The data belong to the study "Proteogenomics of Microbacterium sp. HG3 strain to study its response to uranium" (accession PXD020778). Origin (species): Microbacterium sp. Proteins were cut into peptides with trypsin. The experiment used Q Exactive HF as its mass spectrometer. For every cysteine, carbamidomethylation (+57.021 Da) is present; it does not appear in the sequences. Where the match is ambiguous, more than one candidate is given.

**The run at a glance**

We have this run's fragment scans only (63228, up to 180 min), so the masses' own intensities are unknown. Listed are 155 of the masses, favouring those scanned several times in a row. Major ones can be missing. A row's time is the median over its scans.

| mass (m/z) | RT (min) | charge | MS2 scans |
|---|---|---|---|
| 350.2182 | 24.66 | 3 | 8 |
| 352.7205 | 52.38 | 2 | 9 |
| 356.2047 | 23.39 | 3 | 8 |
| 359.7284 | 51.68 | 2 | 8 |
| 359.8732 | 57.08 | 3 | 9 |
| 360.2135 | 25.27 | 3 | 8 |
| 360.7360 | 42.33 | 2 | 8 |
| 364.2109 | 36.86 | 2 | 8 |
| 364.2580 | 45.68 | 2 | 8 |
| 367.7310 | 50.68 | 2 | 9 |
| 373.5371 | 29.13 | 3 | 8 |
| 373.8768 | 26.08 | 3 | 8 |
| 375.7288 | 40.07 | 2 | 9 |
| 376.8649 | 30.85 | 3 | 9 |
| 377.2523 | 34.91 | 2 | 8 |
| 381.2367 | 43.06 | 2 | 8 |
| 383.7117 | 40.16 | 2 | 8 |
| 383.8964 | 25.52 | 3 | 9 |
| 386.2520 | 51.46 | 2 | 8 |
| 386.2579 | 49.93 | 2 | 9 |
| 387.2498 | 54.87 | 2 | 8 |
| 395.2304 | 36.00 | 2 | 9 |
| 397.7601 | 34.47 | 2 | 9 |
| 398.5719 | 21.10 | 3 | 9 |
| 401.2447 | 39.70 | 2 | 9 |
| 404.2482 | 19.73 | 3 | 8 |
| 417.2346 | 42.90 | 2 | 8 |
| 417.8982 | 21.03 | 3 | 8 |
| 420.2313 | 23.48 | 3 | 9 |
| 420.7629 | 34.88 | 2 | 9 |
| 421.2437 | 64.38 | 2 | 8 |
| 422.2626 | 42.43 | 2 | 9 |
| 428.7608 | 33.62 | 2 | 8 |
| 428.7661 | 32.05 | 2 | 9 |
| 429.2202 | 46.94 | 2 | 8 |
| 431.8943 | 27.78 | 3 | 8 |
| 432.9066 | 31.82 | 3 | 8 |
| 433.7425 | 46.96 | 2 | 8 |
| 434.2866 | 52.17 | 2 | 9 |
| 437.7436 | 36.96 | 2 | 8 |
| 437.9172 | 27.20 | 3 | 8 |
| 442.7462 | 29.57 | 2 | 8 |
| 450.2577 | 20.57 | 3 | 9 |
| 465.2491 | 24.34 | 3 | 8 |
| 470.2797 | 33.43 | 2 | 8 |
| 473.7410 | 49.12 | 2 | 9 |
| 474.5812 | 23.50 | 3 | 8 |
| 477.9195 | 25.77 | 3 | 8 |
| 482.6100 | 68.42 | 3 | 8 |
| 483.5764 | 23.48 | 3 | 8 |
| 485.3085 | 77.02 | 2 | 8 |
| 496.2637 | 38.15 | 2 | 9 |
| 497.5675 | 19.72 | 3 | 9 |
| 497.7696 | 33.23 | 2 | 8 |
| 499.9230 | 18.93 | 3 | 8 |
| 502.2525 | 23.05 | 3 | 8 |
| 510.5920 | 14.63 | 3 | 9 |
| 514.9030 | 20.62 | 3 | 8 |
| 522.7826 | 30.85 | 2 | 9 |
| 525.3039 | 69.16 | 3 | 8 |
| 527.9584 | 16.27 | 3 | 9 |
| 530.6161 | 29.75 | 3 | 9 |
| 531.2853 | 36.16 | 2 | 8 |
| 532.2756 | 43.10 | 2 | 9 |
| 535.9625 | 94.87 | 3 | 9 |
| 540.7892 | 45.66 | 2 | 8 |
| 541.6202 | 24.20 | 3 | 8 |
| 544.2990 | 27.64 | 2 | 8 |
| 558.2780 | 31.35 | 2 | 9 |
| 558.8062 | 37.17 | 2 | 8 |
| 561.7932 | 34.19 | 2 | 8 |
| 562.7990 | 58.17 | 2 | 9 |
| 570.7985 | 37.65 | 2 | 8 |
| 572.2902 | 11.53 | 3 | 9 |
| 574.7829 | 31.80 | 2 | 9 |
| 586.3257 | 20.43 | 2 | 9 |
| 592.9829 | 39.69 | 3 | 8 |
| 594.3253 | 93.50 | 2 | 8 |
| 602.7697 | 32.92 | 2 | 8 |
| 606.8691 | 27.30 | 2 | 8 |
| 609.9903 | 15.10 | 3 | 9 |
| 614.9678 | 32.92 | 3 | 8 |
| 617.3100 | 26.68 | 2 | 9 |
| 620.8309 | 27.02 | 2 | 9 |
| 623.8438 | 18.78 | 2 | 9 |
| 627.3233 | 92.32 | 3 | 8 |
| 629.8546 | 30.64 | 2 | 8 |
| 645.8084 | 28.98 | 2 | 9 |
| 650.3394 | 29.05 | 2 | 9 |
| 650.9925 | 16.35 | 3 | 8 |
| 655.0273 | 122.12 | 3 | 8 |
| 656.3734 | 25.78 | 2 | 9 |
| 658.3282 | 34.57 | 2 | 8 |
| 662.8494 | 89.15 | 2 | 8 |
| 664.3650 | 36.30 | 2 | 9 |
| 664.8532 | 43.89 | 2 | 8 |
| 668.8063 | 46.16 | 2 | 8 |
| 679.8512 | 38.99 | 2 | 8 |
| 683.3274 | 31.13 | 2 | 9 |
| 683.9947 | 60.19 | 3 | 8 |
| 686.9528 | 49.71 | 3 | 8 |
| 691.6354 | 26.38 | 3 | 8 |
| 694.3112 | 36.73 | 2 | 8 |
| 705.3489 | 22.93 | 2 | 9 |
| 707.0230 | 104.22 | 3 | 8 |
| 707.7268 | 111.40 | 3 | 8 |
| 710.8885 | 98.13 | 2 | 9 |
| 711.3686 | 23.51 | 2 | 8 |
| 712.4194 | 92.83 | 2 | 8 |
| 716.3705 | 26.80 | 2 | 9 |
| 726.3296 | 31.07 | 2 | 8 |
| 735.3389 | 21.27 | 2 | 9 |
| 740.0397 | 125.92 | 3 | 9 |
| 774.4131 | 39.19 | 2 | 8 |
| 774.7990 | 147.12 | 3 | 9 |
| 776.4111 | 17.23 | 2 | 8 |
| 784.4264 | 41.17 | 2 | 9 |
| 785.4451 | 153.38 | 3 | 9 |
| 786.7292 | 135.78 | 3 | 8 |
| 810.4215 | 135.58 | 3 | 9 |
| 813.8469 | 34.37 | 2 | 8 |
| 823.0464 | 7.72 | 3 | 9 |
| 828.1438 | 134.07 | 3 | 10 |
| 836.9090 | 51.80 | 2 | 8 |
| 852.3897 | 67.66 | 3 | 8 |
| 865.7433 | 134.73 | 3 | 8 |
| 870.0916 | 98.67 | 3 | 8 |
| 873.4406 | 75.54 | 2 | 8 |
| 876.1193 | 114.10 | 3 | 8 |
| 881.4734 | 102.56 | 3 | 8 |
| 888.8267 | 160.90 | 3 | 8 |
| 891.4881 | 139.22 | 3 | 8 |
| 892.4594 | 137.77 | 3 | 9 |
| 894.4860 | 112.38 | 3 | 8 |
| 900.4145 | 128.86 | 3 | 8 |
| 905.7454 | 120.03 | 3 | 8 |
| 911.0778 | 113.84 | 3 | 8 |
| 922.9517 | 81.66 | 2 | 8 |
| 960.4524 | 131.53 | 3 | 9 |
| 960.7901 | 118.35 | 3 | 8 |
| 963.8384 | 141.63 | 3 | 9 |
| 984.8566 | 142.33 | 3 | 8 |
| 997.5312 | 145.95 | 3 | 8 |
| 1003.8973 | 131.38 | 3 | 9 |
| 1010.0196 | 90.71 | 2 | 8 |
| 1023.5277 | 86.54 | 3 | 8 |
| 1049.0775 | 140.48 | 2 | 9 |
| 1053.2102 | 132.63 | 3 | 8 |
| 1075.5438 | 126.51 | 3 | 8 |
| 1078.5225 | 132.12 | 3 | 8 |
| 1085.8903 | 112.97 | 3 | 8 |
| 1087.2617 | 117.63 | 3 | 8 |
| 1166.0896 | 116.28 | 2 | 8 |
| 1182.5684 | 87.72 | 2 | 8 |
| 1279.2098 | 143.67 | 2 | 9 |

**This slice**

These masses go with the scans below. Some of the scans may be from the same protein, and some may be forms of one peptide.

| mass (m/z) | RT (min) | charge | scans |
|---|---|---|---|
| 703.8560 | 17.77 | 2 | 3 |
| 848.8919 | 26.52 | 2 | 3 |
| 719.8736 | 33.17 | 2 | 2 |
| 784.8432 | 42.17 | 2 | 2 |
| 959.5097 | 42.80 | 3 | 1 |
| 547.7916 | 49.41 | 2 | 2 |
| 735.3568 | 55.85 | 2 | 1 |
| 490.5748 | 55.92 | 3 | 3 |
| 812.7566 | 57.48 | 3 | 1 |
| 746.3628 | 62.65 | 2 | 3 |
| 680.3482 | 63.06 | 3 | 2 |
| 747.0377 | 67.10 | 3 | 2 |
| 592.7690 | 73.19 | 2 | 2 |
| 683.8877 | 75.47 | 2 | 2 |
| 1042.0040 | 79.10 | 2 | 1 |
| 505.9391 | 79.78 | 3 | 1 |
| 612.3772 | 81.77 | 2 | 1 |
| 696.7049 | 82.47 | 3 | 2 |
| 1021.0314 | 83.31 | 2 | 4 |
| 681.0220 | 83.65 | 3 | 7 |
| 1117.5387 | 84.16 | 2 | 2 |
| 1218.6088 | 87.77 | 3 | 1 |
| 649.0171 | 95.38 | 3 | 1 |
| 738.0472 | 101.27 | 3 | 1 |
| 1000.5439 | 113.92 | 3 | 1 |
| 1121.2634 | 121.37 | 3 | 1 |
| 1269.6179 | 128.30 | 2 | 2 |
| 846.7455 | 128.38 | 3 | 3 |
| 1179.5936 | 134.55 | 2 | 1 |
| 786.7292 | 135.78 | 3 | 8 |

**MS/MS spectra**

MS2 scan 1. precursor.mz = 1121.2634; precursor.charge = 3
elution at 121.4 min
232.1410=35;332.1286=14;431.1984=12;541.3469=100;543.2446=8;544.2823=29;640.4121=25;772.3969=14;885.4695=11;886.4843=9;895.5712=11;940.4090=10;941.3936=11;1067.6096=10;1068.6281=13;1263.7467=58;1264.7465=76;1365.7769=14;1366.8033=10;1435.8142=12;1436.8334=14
Candidates, best first:
  AMEVLIDLPGTSTESPADVATPVGDAALVPLVGR - 90%
Marked peaks: 232.1410 -> y2, 332.1286 -> b3, 431.1984 -> b4, 541.3469 -> y5, 544.2823 -> b5, 640.4121 -> y6, 772.3969 -> b7, 885.4695 -> b8, 895.5712 -> y9, 1067.6096 -> y11, 1263.7467 -> y13, 1264.7465 -> y13 isotope, 1435.8142 -> y15

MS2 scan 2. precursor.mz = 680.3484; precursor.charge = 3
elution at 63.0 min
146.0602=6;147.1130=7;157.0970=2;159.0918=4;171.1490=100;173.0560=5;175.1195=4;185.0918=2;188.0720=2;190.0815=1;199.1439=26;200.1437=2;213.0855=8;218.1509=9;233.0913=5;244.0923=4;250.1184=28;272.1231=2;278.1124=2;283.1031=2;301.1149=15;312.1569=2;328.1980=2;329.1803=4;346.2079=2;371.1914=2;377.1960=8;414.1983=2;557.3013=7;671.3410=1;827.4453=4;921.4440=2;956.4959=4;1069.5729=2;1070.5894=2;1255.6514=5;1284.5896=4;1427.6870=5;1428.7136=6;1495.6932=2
Candidates, best first:
  VVGDQLGDWLERNPNQAK - 99%
Marked peaks: 147.1130 -> y1, 157.0970 -> int(VG), 159.0918 -> imm. W, 171.1490 -> a2, 173.0560 -> int(GD), 199.1439 -> b2, 218.1509 -> y2, 244.0923 -> int(DQ), 272.1231 -> int(VGD), 301.1149 -> int(GDQ), 328.1980 -> y3-H2O, 329.1803 -> y3-NH3, 346.2079 -> y3, 371.1914 -> b4, 414.1983 -> int(GDQL), 557.3013 -> y5, 671.3410 -> y6, 827.4453 -> y7, 956.4959 -> y8, 1069.5729 -> y9, 1255.6514 -> y10, 1427.6870 -> y12

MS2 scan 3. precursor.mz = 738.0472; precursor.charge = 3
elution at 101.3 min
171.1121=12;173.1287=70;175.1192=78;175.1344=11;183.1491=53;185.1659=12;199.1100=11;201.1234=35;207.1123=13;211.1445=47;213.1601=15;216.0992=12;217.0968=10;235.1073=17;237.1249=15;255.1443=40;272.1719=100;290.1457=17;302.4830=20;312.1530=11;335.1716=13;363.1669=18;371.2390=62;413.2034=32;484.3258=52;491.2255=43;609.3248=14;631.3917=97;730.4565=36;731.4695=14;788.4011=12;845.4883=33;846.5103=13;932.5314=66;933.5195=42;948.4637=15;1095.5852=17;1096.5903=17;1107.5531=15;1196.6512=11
Candidates, best first:
  FSGAQPTVDLTYSDVFLVPR - 99%
Marked peaks: 171.1121 -> int(PT-CO), 173.1287 -> int(TV-CO), 175.1192 -> y1, 185.1659 -> int(LV-CO), 199.1100 -> int(PT), 201.1234 -> int(TV), 207.1123 -> a2, 213.1601 -> int(LV), 216.0992 -> int(SGA), 217.0968 -> b2-H2O, 235.1073 -> b2, 255.1443 -> y2-NH3, 272.1719 -> y2, 335.1716 -> a4, 363.1669 -> b4, 371.2390 -> y3, 413.2034 -> int(PTVD), 484.3258 -> y4, 491.2255 -> b5, 631.3917 -> y5, 730.4565 -> y6, 788.4011 -> b8, 845.4883 -> y7, 932.5314 -> y8, 1095.5852 -> y9, 1096.5903 -> y9 isotope

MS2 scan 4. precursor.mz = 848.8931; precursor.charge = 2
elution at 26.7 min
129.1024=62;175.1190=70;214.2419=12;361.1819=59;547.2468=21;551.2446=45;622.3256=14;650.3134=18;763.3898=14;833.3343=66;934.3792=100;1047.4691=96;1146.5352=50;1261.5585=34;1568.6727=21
Candidates, best first:
  KGSYDVLTGNDADADR - 99%
Marked peaks: 175.1190 -> y1, 361.1819 -> y3, 547.2468 -> y5, 551.2446 -> b5, 650.3134 -> b6, 763.3898 -> b7, 833.3343 -> y8, 934.3792 -> y9, 1047.4691 -> y10, 1146.5352 -> y11, 1261.5585 -> y12, 1568.6727 -> y15

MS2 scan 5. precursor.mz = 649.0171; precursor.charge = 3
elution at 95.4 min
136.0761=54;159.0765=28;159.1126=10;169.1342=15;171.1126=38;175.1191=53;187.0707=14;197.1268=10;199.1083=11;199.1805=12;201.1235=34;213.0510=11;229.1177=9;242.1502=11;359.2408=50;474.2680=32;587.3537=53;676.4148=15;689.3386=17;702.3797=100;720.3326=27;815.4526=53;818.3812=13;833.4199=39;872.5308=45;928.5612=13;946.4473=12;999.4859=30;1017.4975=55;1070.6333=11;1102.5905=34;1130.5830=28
Candidates, best first:
  DAYVRDLPSIIDIDAIR - 99%
Marked peaks: 136.0761 -> imm. Y, 159.0765 -> a2, 175.1191 -> y1, 187.0707 -> b2, 201.1235 -> int(SI), 229.1177 -> int(DL), 359.2408 -> y3, 474.2680 -> y4, 587.3537 -> y5, 702.3797 -> y6, 720.3326 -> b6, 815.4526 -> y7, 833.4199 -> b7, 928.5612 -> y8, 999.4859 -> b9-H2O, 1017.4975 -> b9, 1102.5905 -> a10, 1130.5830 -> b10

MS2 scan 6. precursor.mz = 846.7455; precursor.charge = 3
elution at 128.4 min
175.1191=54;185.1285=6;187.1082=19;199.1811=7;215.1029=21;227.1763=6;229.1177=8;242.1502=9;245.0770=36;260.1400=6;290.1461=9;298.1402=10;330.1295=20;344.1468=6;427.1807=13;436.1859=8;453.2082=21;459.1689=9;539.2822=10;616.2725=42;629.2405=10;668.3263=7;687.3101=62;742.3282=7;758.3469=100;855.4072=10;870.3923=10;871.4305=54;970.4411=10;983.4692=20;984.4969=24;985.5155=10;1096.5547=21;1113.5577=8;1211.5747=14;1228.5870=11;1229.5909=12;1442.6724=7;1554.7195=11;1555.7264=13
Candidates, best first:
  AGLPAEESDLIDVDELIAAYYDR - 90%
  AGLPAEDTDLIDVDELIAAYYDR - 5%
Marked peaks for the leading candidate: 175.1191 -> y1, 185.1285 -> int(IA), 187.1082 -> int(DV-CO), 199.1811 -> int(LI-CO), 215.1029 -> int(DV), 227.1763 -> int(LI), 229.1177 -> int(DL), 242.1502 -> b3, 245.0770 -> int(DE), 290.1461 -> y2, 298.1402 -> int(PAE), 330.1295 -> int(AEE), 344.1468 -> int(VDE), 427.1807 -> int(PAEE), 436.1859 -> y3-NH3, 453.2082 -> y3, 459.1689 -> int(DVDE), 539.2822 -> b6, 616.2725 -> y4, 629.2405 -> int(PAEESD), 668.3263 -> b7, 687.3101 -> y5, 758.3469 -> y6, 870.3923 -> b9, 871.4305 -> y7, 983.4692 -> b10, 1096.5547 -> b11, 1113.5577 -> y9, 1211.5747 -> b12, 1228.5870 -> y10, 1229.5909 -> y10 isotope, 1442.6724 -> y12, 1554.7195 -> b15, 1555.7264 -> b15 isotope

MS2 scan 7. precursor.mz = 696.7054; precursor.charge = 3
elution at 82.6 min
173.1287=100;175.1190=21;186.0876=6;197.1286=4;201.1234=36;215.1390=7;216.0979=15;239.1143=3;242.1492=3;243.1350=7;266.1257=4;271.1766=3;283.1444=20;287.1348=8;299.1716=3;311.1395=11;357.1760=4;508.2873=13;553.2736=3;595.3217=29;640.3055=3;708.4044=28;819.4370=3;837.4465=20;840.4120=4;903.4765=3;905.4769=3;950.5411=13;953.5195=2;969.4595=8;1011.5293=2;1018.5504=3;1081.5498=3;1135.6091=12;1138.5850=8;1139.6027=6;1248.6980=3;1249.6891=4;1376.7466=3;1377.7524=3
Candidates, best first:
  SLSSVTHQLGQLELSGYLR - 99%
Marked peaks: 173.1287 -> a2, 175.1190 -> y1, 186.0876 -> int(GQ), 201.1234 -> b2, 215.1390 -> int(LE-CO), 239.1143 -> int(TH), 242.1492 -> int(QL), 243.1350 -> int(LE), 266.1257 -> int(HQ), 271.1766 -> y2-NH3, 299.1716 -> int(QLG), 357.1760 -> b4-H2O, 508.2873 -> y4, 595.3217 -> y5, 708.4044 -> y6, 819.4370 -> b16 2+, 837.4465 -> y7, 840.4120 -> b8, 950.5411 -> y8, 1135.6091 -> y10, 1138.5850 -> b11, 1248.6980 -> y11, 1376.7466 -> y12, 1377.7524 -> y12 isotope

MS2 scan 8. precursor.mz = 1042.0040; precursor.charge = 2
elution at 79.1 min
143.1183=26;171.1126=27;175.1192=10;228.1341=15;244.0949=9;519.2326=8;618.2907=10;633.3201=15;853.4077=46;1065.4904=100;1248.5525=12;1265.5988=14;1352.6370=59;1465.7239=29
Candidates, best first:
  AVGADGFISSLPDGYGTDVNK - 90%
Marked peaks: 143.1183 -> a2, 171.1126 -> b2, 228.1341 -> b3, 244.0949 -> int(GAD), 618.2907 -> b7, 633.3201 -> y6, 853.4077 -> y8, 1065.4904 -> y10, 1265.5988 -> y12, 1352.6370 -> y13, 1465.7239 -> y14

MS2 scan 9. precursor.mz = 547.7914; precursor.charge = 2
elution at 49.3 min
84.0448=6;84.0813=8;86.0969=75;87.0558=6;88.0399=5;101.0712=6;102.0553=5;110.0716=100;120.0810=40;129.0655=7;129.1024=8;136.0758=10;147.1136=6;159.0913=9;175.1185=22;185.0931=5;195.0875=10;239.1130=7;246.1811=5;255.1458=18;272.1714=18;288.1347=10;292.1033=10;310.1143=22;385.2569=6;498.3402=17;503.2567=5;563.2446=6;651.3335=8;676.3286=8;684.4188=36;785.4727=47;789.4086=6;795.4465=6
Candidates, best first:
  DGHTWLLPR - 99%
Marked peaks: 86.0969 -> imm. L/I, 88.0399 -> a1, 110.0716 -> imm. H, 159.0913 -> imm. W, 175.1185 -> y1, 195.0875 -> int(GH), 239.1130 -> int(HT), 255.1458 -> y2-NH3, 272.1714 -> y2, 288.1347 -> int(TW), 292.1033 -> b3-H2O, 310.1143 -> b3, 385.2569 -> y3, 498.3402 -> y4, 684.4188 -> y5, 785.4727 -> y6

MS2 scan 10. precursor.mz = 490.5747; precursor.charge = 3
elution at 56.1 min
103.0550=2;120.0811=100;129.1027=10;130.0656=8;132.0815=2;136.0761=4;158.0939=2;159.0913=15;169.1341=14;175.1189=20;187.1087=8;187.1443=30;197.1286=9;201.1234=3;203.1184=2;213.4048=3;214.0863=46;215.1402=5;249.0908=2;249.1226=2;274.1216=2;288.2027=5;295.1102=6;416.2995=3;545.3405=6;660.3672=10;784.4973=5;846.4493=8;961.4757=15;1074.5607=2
Candidates, best first:
  FM(ox)TLDWDEKIR - 99%
Marked peaks: 120.0811 -> imm. F, 158.0939 -> y1-NH3, 159.0913 -> imm. W, 175.1189 -> y1, 187.1443 -> int(TL-CO), 197.1286 -> int(TL-H2O), 215.1402 -> int(TL), 249.0908 -> int(M(ox)T), 288.2027 -> y2, 295.1102 -> b2, 416.2995 -> y3, 545.3405 -> y4, 660.3672 -> y5, 846.4493 -> y6, 961.4757 -> y7, 1074.5607 -> y8

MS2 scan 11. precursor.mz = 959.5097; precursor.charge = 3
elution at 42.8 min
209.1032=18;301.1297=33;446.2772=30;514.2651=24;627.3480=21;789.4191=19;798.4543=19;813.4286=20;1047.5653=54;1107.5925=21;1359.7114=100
Candidates, best first:
  RVIVNTDAHTPVAAAPSQPSNAVVAYAR as its M+1 isotope - 60%
Marked peaks: 209.1032 -> int(AH), 798.4543 -> b7, 1047.5653 -> y10, 1107.5925 -> b10, 1359.7114 -> y13

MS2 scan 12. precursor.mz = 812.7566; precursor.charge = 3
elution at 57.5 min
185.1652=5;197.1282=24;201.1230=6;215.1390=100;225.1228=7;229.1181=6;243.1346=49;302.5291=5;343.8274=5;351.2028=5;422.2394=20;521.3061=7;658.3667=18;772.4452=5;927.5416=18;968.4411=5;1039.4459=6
Candidates, best first:
  ELVESTLREHDAEGVIHVAGFK - 90%
Marked peaks: 201.1230 -> int(VE-CO), 215.1390 -> a2, 225.1228 -> b2-H2O, 229.1181 -> int(VE), 243.1346 -> b2, 351.2028 -> y3, 422.2394 -> y4, 521.3061 -> y5, 658.3667 -> y6, 927.5416 -> y9

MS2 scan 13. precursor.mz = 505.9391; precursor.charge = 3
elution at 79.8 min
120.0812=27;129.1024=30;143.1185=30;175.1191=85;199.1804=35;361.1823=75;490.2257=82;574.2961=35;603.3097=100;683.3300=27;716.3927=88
Candidates, best first:
  TGTLADAAVLIEGER - 90%
Marked peaks: 175.1191 -> y1, 361.1823 -> y3, 490.2257 -> y4, 603.3097 -> y5, 683.3300 -> b8-H2O, 716.3927 -> y6

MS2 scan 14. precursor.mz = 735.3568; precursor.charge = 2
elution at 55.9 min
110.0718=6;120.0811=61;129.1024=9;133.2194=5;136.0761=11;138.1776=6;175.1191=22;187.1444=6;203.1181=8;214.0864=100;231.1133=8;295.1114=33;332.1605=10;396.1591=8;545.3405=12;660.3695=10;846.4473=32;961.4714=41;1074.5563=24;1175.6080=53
Same neutral mass as scan 10, at another charge and at about the same time. The peaks in common include scan 10's b2, y1, y4, y5, y6, y7 and y8.
Candidates, best first:
  FM(ox)TLDWDEKIR - 99%
Marked peaks: 120.0811 -> imm. F, 175.1191 -> y1, 231.1133 -> b2-CH4SO, 295.1114 -> b2, 332.1605 -> b3-CH4SO, 396.1591 -> b3, 545.3405 -> y4, 660.3695 -> y5, 846.4473 -> y6, 961.4714 -> y7, 1074.5563 -> y8, 1175.6080 -> y9

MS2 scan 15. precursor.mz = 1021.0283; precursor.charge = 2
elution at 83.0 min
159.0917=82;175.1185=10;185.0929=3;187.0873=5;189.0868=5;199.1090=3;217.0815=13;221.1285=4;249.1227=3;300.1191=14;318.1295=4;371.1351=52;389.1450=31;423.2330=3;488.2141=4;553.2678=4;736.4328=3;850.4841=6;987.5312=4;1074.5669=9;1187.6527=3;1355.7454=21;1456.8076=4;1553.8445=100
Candidates, best first:
  DSWVPTPALSHAILTYNR - 99%
Marked peaks: 159.0917 -> imm. W, 175.1185 -> y1, 199.1090 -> int(PT), 371.1351 -> b3-H2O, 389.1450 -> b3, 488.2141 -> b4, 553.2678 -> y4, 850.4841 -> y7, 987.5312 -> y8, 1074.5669 -> y9, 1187.6527 -> y10, 1355.7454 -> y12, 1456.8076 -> y13, 1553.8445 -> y14

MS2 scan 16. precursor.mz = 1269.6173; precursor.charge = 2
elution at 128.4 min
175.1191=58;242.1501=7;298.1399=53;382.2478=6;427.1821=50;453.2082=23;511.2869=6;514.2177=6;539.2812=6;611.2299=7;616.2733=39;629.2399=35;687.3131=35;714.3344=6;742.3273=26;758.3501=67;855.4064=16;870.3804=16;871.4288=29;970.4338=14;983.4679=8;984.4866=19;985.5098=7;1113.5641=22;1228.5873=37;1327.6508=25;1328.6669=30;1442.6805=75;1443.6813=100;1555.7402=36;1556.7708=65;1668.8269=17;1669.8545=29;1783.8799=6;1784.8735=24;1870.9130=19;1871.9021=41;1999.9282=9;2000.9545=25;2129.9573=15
Same neutral mass as scan 6, in a different charge state and at about the same time. The peaks in common include scan 6's y3, y4, y5, y6, y7, y9, y10 and y12.
Candidates, best first:
  AGLPAEESDLIDVDELIAAYYDR - 95%
  AGLPAEDTDLIDVDELIAAYYDR - 5%
Marked peaks for the leading candidate: 175.1191 -> y1, 242.1501 -> b3, 298.1399 -> int(PAE), 427.1821 -> int(PAEE), 453.2082 -> y3, 511.2869 -> a6, 514.2177 -> int(PAEES), 539.2812 -> b6, 616.2733 -> y4, 629.2399 -> int(PAEESD), 687.3131 -> y5, 758.3501 -> y6, 870.3804 -> b9, 871.4288 -> y7, 983.4679 -> b10, 1113.5641 -> y9, 1228.5873 -> y10, 1327.6508 -> y11, 1442.6805 -> y12, 1443.6813 -> y12 isotope, 1555.7402 -> y13, 1668.8269 -> y14, 1783.8799 -> y15, 1870.9130 -> y16, 1871.9021 -> y16 isotope, 1999.9282 -> y17

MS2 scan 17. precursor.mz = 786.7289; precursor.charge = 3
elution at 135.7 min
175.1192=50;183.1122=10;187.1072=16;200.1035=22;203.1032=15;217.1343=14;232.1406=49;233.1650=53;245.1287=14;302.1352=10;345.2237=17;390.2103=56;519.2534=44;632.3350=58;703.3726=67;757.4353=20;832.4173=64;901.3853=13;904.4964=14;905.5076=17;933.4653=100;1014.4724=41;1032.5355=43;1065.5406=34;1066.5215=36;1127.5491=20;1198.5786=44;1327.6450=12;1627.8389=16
Candidates, best first:
  FIDSWHDLLAQVTEALESQR - 99%
Marked peaks: 175.1192 -> y1, 200.1035 -> int(AQ), 233.1650 -> a2, 302.1352 -> int(TEA), 390.2103 -> y3, 519.2534 -> y4, 632.3350 -> y5, 703.3726 -> y6, 832.4173 -> y7, 901.3853 -> b7, 933.4653 -> y8, 1014.4724 -> b8, 1032.5355 -> y9, 1127.5491 -> b9

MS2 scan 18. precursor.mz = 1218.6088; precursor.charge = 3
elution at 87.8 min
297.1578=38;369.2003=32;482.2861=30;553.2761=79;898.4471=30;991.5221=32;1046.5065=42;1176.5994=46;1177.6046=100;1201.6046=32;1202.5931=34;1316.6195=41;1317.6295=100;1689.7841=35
Candidates, best first:
  LSGHGTPLEVGQPAQLTLYDASVDGVFTEADLHGR as its M+3 isotope - 35%
  LSGHGTPLEVGQPAQITLYDASVDGVFTEADLHGR as its M+3 isotope - 15%
Marked peaks for the leading candidate: 297.1578 -> int(QPA), 369.2003 -> y3, 482.2861 -> y4, 553.2761 -> b6, 898.4471 -> y8, 991.5221 -> b10, 1176.5994 -> b12, 1177.6046 -> b12 isotope, 1201.6046 -> y11, 1316.6195 -> y12, 1317.6295 -> y12 isotope

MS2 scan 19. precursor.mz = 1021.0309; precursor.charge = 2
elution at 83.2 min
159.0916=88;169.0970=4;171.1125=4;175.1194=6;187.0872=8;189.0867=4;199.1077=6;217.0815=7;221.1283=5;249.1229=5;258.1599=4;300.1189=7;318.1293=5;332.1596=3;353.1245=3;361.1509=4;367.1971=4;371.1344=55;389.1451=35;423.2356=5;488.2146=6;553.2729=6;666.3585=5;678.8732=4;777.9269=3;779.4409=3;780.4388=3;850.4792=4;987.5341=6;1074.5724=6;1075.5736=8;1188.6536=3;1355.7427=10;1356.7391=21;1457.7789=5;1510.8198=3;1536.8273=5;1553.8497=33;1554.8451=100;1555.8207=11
The same precursor as scan 15 and at about the same time. Shared peaks include scan 15's b4, y1, y4, y7, y8, y9, y12 and y14.
Candidates, best first:
  DSWVPTPALSHAILTYNR - 99%
Marked peaks: 159.0916 -> imm. W, 169.0970 -> int(PA), 171.1125 -> int(PT-CO), 175.1194 -> y1, 199.1077 -> int(PT), 361.1509 -> a3, 367.1971 -> int(PTPA), 371.1344 -> b3-H2O, 389.1451 -> b3, 488.2146 -> b4, 553.2729 -> y4, 666.3585 -> y5, 779.4409 -> y6, 850.4792 -> y7, 987.5341 -> y8, 1074.5724 -> y9, 1075.5736 -> y9 isotope, 1355.7427 -> y12, 1536.8273 -> y14-NH3, 1553.8497 -> y14

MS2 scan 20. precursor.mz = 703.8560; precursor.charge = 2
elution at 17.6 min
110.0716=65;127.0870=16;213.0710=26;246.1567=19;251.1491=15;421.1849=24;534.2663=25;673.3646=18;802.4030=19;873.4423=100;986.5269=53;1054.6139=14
Candidates, best first:
  GPEHLAEVQAEAR - 90%
Marked peaks: 110.0716 -> imm. H, 127.0870 -> a2, 246.1567 -> y2, 251.1491 -> int(HL), 421.1849 -> b4, 534.2663 -> b5, 673.3646 -> y6, 802.4030 -> y7, 873.4423 -> y8, 986.5269 -> y9

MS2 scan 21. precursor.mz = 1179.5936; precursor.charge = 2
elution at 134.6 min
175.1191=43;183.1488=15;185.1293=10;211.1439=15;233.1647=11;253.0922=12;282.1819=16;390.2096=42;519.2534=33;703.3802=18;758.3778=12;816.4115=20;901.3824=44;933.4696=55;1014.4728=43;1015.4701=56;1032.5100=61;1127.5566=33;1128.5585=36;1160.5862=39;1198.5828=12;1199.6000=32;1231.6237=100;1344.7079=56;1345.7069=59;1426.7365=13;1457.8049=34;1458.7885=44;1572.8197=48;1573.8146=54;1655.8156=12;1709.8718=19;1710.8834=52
The same neutral mass as scan 17, in a different charge state. Recurring here: scan 17's b7, b8, b9, y1, y3, y4, y6 and y8.
Candidates, best first:
  FIDSWHDLLAQVTEALESQR - 99%
Marked peaks: 175.1191 -> y1, 185.1293 -> int(LA), 233.1647 -> a2, 253.0922 -> int(HD), 390.2096 -> y3, 519.2534 -> y4, 703.3802 -> y6, 901.3824 -> b7, 933.4696 -> y8, 1014.4728 -> b8, 1127.5566 -> b9, 1128.5585 -> b9 isotope, 1160.5862 -> y10, 1198.5828 -> b10, 1231.6237 -> y11, 1344.7079 -> y12, 1345.7069 -> y12 isotope, 1457.8049 -> y13, 1572.8197 -> y14, 1573.8146 -> y14 isotope, 1655.8156 -> b14, 1709.8718 -> y15

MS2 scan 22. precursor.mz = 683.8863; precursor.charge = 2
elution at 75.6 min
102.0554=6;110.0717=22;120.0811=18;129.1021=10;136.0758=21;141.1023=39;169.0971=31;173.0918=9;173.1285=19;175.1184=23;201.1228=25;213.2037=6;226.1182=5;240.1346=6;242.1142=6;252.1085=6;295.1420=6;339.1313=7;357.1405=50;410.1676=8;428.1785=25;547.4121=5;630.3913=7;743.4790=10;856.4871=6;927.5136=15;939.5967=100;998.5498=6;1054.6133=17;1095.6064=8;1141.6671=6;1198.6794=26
Candidates, best first:
  APGSDPVITQLLR - 99%
Marked peaks: 141.1023 -> a2, 169.0971 -> b2, 175.1184 -> y1, 226.1182 -> b3, 242.1142 -> int(PGS), 295.1420 -> b4-H2O, 357.1405 -> int(PGSD), 410.1676 -> b5-H2O, 428.1785 -> b5, 630.3913 -> y5, 743.4790 -> y6, 939.5967 -> y8, 1054.6133 -> y9, 1141.6671 -> y10, 1198.6794 -> y11

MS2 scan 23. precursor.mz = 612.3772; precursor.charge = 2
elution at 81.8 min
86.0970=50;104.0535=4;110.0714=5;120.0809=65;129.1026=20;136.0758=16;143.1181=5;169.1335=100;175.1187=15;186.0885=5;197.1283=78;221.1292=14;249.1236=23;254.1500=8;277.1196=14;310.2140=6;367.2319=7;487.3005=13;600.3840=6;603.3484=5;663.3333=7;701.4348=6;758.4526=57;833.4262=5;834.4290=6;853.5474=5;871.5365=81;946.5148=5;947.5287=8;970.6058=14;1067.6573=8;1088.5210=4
Candidates, best first:
  GVPVLGTLAQLR - 99%
Marked peaks: 86.0970 -> imm. L/I, 129.1026 -> a2, 169.1335 -> int(VP-CO), 175.1187 -> y1, 197.1283 -> int(VP), 254.1500 -> b3, 310.2140 -> int(PVL), 367.2319 -> int(PVLG), 487.3005 -> y4, 600.3840 -> y5, 701.4348 -> y6, 758.4526 -> y7, 871.5365 -> y8, 970.6058 -> y9, 1067.6573 -> y10

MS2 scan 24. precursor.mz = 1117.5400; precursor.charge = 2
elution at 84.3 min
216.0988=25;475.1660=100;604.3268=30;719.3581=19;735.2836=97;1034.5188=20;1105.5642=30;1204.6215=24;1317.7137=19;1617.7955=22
Candidates, best first:
  SQNSAENGEIVAAMLDGEATVK - 90%
Marked peaks: 216.0988 -> b2, 604.3268 -> y6, 719.3581 -> y7, 1034.5188 -> y10, 1105.5642 -> y11, 1204.6215 -> y12, 1317.7137 -> y13, 1617.7955 -> y16

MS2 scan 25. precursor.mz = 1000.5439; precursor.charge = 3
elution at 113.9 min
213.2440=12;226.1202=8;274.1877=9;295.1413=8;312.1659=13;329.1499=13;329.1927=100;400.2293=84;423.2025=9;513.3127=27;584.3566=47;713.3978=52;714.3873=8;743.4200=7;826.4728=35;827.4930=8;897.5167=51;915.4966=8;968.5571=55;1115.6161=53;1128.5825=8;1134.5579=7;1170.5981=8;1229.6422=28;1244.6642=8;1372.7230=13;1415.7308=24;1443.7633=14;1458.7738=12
Candidates, best first:
  LGSGGVMLPNHAPLIVAEQFAALEAIAPGR - 90%
Marked peaks: 226.1202 -> int(APG), 312.1659 -> y3-NH3, 329.1927 -> y3, 400.2293 -> y4, 513.3127 -> y5, 584.3566 -> y6, 713.3978 -> y7, 826.4728 -> y8, 897.5167 -> y9, 968.5571 -> y10, 1115.6161 -> y11, 1134.5579 -> b12, 1372.7230 -> y13, 1443.7633 -> y14

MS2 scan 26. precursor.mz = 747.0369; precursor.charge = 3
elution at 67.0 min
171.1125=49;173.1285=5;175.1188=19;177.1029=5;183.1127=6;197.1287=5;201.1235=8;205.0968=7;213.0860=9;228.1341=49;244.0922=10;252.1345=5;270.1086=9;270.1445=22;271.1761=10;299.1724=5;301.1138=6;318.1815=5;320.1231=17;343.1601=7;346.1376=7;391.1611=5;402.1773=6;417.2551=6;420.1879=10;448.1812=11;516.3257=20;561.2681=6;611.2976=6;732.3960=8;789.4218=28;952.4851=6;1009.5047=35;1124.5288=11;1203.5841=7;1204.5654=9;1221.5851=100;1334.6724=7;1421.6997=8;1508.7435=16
Against scan 8, the neutral mass is about 156.10 Da heavier. Recurring here: scan 8's b2 and b3. Shifted by that mass: that scan's y6 to 789.4218 (y7 here), y8 to 1009.5047 (y9 here), y10 to 1221.5851 (y11 here), y12 to 1421.6997 (y13 here), y13 to 1508.7435 (y14 here).
Candidates, best first:
  AVGADGFISSLPDGYGTDVNKR - 99%
Marked peaks: 171.1125 -> b2, 173.1285 -> int(IS-CO), 175.1188 -> y1, 177.1029 -> int(GF-CO), 183.1127 -> int(IS-H2O), 201.1235 -> int(IS), 205.0968 -> int(GF), 213.0860 -> int(PD), 228.1341 -> b3, 244.0922 -> int(GAD), 270.1086 -> int(PDG), 271.1761 -> a4, 299.1724 -> b4, 301.1138 -> int(GADG), 318.1815 -> int(GFI), 320.1231 -> int(DGF), 343.1601 -> int(VGAD), 391.1611 -> int(ADGF), 417.2551 -> y3, 516.3257 -> y4, 611.2976 -> y11 2+, 732.3960 -> y6, 789.4218 -> y7, 952.4851 -> y8, 1009.5047 -> y9, 1124.5288 -> y10, 1203.5841 -> y11-H2O, 1204.5654 -> y11-NH3, 1221.5851 -> y11, 1334.6724 -> y12, 1421.6997 -> y13, 1508.7435 -> y14

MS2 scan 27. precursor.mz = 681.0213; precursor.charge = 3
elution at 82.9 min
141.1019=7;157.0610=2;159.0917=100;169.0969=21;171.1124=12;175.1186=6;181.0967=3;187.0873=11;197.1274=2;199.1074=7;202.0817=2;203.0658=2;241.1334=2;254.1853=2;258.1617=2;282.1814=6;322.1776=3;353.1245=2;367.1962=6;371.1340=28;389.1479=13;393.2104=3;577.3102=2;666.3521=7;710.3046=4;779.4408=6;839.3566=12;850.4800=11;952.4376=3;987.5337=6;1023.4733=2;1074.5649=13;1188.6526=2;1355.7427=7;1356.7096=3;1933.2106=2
The same neutral mass as scan 15, in a different charge state and at about the same time. Shared peaks include scan 15's b3, y1, y7, y8, y9 and y12.
Candidates, best first:
  DSWVPTPALSHAILTYNR - 99%
Marked peaks: 141.1019 -> int(PA-CO), 159.0917 -> imm. W, 169.0969 -> int(PA), 171.1124 -> int(PT-CO), 175.1186 -> y1, 181.0967 -> int(PT-H2O), 197.1274 -> int(VP), 199.1074 -> int(PT), 203.0658 -> b2, 282.1814 -> int(PAL), 367.1962 -> int(PTPA), 371.1340 -> b3-H2O, 389.1479 -> b3, 577.3102 -> int(PALSHA), 666.3521 -> y5, 779.4408 -> y6, 850.4800 -> y7, 987.5337 -> y8, 1074.5649 -> y9, 1355.7427 -> y12

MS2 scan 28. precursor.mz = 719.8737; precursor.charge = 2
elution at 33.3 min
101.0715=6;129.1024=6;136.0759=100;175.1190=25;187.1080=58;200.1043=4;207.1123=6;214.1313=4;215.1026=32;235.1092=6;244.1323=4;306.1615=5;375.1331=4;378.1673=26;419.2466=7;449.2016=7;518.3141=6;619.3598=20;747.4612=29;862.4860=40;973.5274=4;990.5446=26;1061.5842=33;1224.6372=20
Candidates, best first:
  DVYAQDKTVIMR - 99%
Marked peaks: 101.0715 -> imm. Q, 136.0759 -> imm. Y, 175.1190 -> y1, 187.1080 -> a2, 200.1043 -> int(AQ), 207.1123 -> int(YA-CO), 215.1026 -> b2, 235.1092 -> int(YA), 244.1323 -> int(DK), 306.1615 -> y2, 378.1673 -> b3, 419.2466 -> y3, 449.2016 -> b4, 518.3141 -> y4, 619.3598 -> y5, 747.4612 -> y6, 862.4860 -> y7, 973.5274 -> y8-NH3, 990.5446 -> y8, 1061.5842 -> y9, 1224.6372 -> y10

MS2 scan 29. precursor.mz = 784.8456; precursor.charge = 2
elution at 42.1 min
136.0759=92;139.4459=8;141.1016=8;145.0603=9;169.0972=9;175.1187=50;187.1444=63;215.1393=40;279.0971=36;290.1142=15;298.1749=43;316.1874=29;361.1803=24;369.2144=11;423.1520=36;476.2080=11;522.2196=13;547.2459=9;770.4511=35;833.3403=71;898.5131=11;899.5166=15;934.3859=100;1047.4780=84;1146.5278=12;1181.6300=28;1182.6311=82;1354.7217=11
Relative to scan 4, the neutral mass is about 128.10 Da lighter. Shared peaks include that scan's y1, y3, y5, y8, y9, y10 and y11. Shifted by that mass: scan 4's b5 to 423.1520 (b4 here), b6 to 522.2196 (b5 here).
Candidates, best first:
  GSYDVLTGNDADADR - 99%
Marked peaks: 136.0759 -> imm. Y, 145.0603 -> b2, 175.1187 -> y1, 279.0971 -> int(YD), 290.1142 -> b3-H2O, 361.1803 -> y3, 423.1520 -> b4, 476.2080 -> y4, 522.2196 -> b5, 547.2459 -> y5, 833.3403 -> y8, 934.3859 -> y9, 1047.4780 -> y10, 1146.5278 -> y11
Likely co-fragmented peptide: TLTAPADQPATAVVGR, 2+, precursor 784.43. Ions: 215.1393 -> b2, 316.1874 -> b3, 770.4511 -> y8, 898.5131 -> y9, 1181.6300 -> y12

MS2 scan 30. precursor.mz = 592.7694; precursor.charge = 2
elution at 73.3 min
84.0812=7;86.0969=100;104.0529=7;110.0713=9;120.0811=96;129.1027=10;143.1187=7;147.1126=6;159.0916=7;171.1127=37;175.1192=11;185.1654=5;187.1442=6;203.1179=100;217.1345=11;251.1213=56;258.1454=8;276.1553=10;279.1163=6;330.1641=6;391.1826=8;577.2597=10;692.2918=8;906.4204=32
Candidates, best first:
  FMTLDWDEK - 99%
Marked peaks: 84.0812 -> imm. K-NH3, 86.0969 -> imm. L/I, 104.0529 -> imm. M, 120.0811 -> imm. F, 129.1027 -> y1-H2O, 147.1126 -> y1, 159.0916 -> imm. W, 251.1213 -> a2, 258.1454 -> y2-H2O, 276.1553 -> y2, 279.1163 -> b2, 330.1641 -> int(TLD), 391.1826 -> y3, 577.2597 -> y4, 692.2918 -> y5, 906.4204 -> y7

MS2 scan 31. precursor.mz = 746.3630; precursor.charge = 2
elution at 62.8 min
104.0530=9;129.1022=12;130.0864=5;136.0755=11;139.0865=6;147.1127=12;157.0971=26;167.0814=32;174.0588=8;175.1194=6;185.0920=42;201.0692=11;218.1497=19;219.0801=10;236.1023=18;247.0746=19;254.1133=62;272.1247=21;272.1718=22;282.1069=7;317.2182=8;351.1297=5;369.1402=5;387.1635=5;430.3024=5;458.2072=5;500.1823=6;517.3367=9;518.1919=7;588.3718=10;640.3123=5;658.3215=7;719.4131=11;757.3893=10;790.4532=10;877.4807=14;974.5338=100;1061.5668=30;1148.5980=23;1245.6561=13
Candidates, best first:
  MDPSSPSAMASLVAK - 99%
Marked peaks: 104.0530 -> imm. M, 129.1022 -> y1-H2O, 130.0864 -> y1-NH3, 147.1127 -> y1, 157.0971 -> int(PS-CO), 167.0814 -> int(PS-H2O), 185.0920 -> int(PS), 218.1497 -> y2, 219.0801 -> a2, 247.0746 -> b2, 254.1133 -> int(PSS-H2O), 272.1247 -> int(PSS), 317.2182 -> y3, 430.3024 -> y4, 458.2072 -> int(PSAMA), 500.1823 -> b5-H2O, 517.3367 -> y5, 518.1919 -> b5, 588.3718 -> y6, 719.4131 -> y7, 790.4532 -> y8, 877.4807 -> y9, 974.5338 -> y10, 1061.5668 -> y11, 1148.5980 -> y12, 1245.6561 -> y13

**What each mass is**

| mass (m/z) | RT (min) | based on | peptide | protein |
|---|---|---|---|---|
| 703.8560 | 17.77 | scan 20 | GPEHLAEVQAEAR | pgm |
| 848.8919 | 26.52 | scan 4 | KGSYDVLTGNDADADR | pgm |
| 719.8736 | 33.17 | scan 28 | DVYAQDKTVIMR | - |
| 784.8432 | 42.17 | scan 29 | GSYDVLTGNDADADR | pgm |
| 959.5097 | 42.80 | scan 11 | RVIVNTDAHTPVAAAPSQPSNAVVAYAR as its M+1 isotope (uncertain) | - |
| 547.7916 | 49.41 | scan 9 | DGHTWLLPR | lexA |
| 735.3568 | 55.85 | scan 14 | FM(ox)TLDWDEKIR | pgm |
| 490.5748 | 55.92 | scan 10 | FM(ox)TLDWDEKIR | pgm |
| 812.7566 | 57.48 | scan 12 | ELVESTLREHDAEGVIHVAGFK | - |
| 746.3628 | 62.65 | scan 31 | MDPSSPSAMASLVAK | pgm |
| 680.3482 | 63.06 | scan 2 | VVGDQLGDWLERNPNQAK | - |
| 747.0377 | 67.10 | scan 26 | AVGADGFISSLPDGYGTDVNKR | ABC transporter ATP-binding protein (A0AAJ5VCY7) |
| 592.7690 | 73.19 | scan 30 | FMTLDWDEK | pgm |
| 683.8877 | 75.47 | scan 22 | APGSDPVITQLLR | LLM class flavin-dependent oxidoreductase (A0AAD3ZZA0) |
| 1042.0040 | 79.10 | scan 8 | AVGADGFISSLPDGYGTDVNK | ABC transporter ATP-binding protein (A0AAJ5VCY7) |
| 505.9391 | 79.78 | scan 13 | TGTLADAAVLIEGER | - |
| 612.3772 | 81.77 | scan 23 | GVPVLGTLAQLR | - |
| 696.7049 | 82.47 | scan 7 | SLSSVTHQLGQLELSGYLR | lexA |
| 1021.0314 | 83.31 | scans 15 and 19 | DSWVPTPALSHAILTYNR | pgm |
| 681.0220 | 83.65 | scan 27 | DSWVPTPALSHAILTYNR | pgm |
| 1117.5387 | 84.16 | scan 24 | SQNSAENGEIVAAMLDGEATVK | lexA |
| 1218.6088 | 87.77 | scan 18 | LSGHGTPLEVGQPAQLTLYDASVDGVFTEADLHGR as its M+3 isotope (only a guess) | - |
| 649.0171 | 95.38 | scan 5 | DAYVRDLPSIIDIDAIR | pgm |
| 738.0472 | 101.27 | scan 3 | FSGAQPTVDLTYSDVFLVPR | - |
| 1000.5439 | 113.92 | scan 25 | LGSGGVMLPNHAPLIVAEQFAALEAIAPGR | LLM class flavin-dependent oxidoreductase (A0AAD3ZZA0) |
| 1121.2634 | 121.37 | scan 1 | AMEVLIDLPGTSTESPADVATPVGDAALVPLVGR | lexA |
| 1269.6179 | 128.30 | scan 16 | AGLPAEESDLIDVDELIAAYYDR | pgm |
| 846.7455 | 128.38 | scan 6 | AGLPAEESDLIDVDELIAAYYDR | pgm |
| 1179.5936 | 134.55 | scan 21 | FIDSWHDLLAQVTEALESQR | - |
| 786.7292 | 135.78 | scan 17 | FIDSWHDLLAQVTEALESQR | - |

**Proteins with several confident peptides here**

- Scans 1, 7, 9 and 24: 4 peptides of Transcriptional repressor LexA (lexA, A0ACD4BA05, Microbacterium maritypicum). These scans cover residues 55-73, 81-114, 168-189 and 195-203 of its 228 residues.
- Scans 4, 5, 6, 10, 14, 15, 16, 19, 20, 27, 29, 30 and 31: 9 peptides of Phosphoglucomutase, alpha-D-glucose phosphate-specific (pgm, A0A4Y4BDR8, Microbacterium maritypicum). These scans cover residues 5-27, 113-130, 210-226, 269-310 and 526-538 of its 547 residues.
- Scans 8 and 26: 2 peptides of ABC transporter ATP-binding protein (PWF71_04830, A0AAJ5VCY7, Microbacterium maritypicum). These scans cover residues 476-497 of its 604 residues.
- Scans 22 and 25: 2 peptides of LLM class flavin-dependent oxidoreductase (F6W70_01985, A0AAD3ZZA0, Microbacterium maritypicum). These scans cover residues 75-104 and 112-124 of its 349 residues.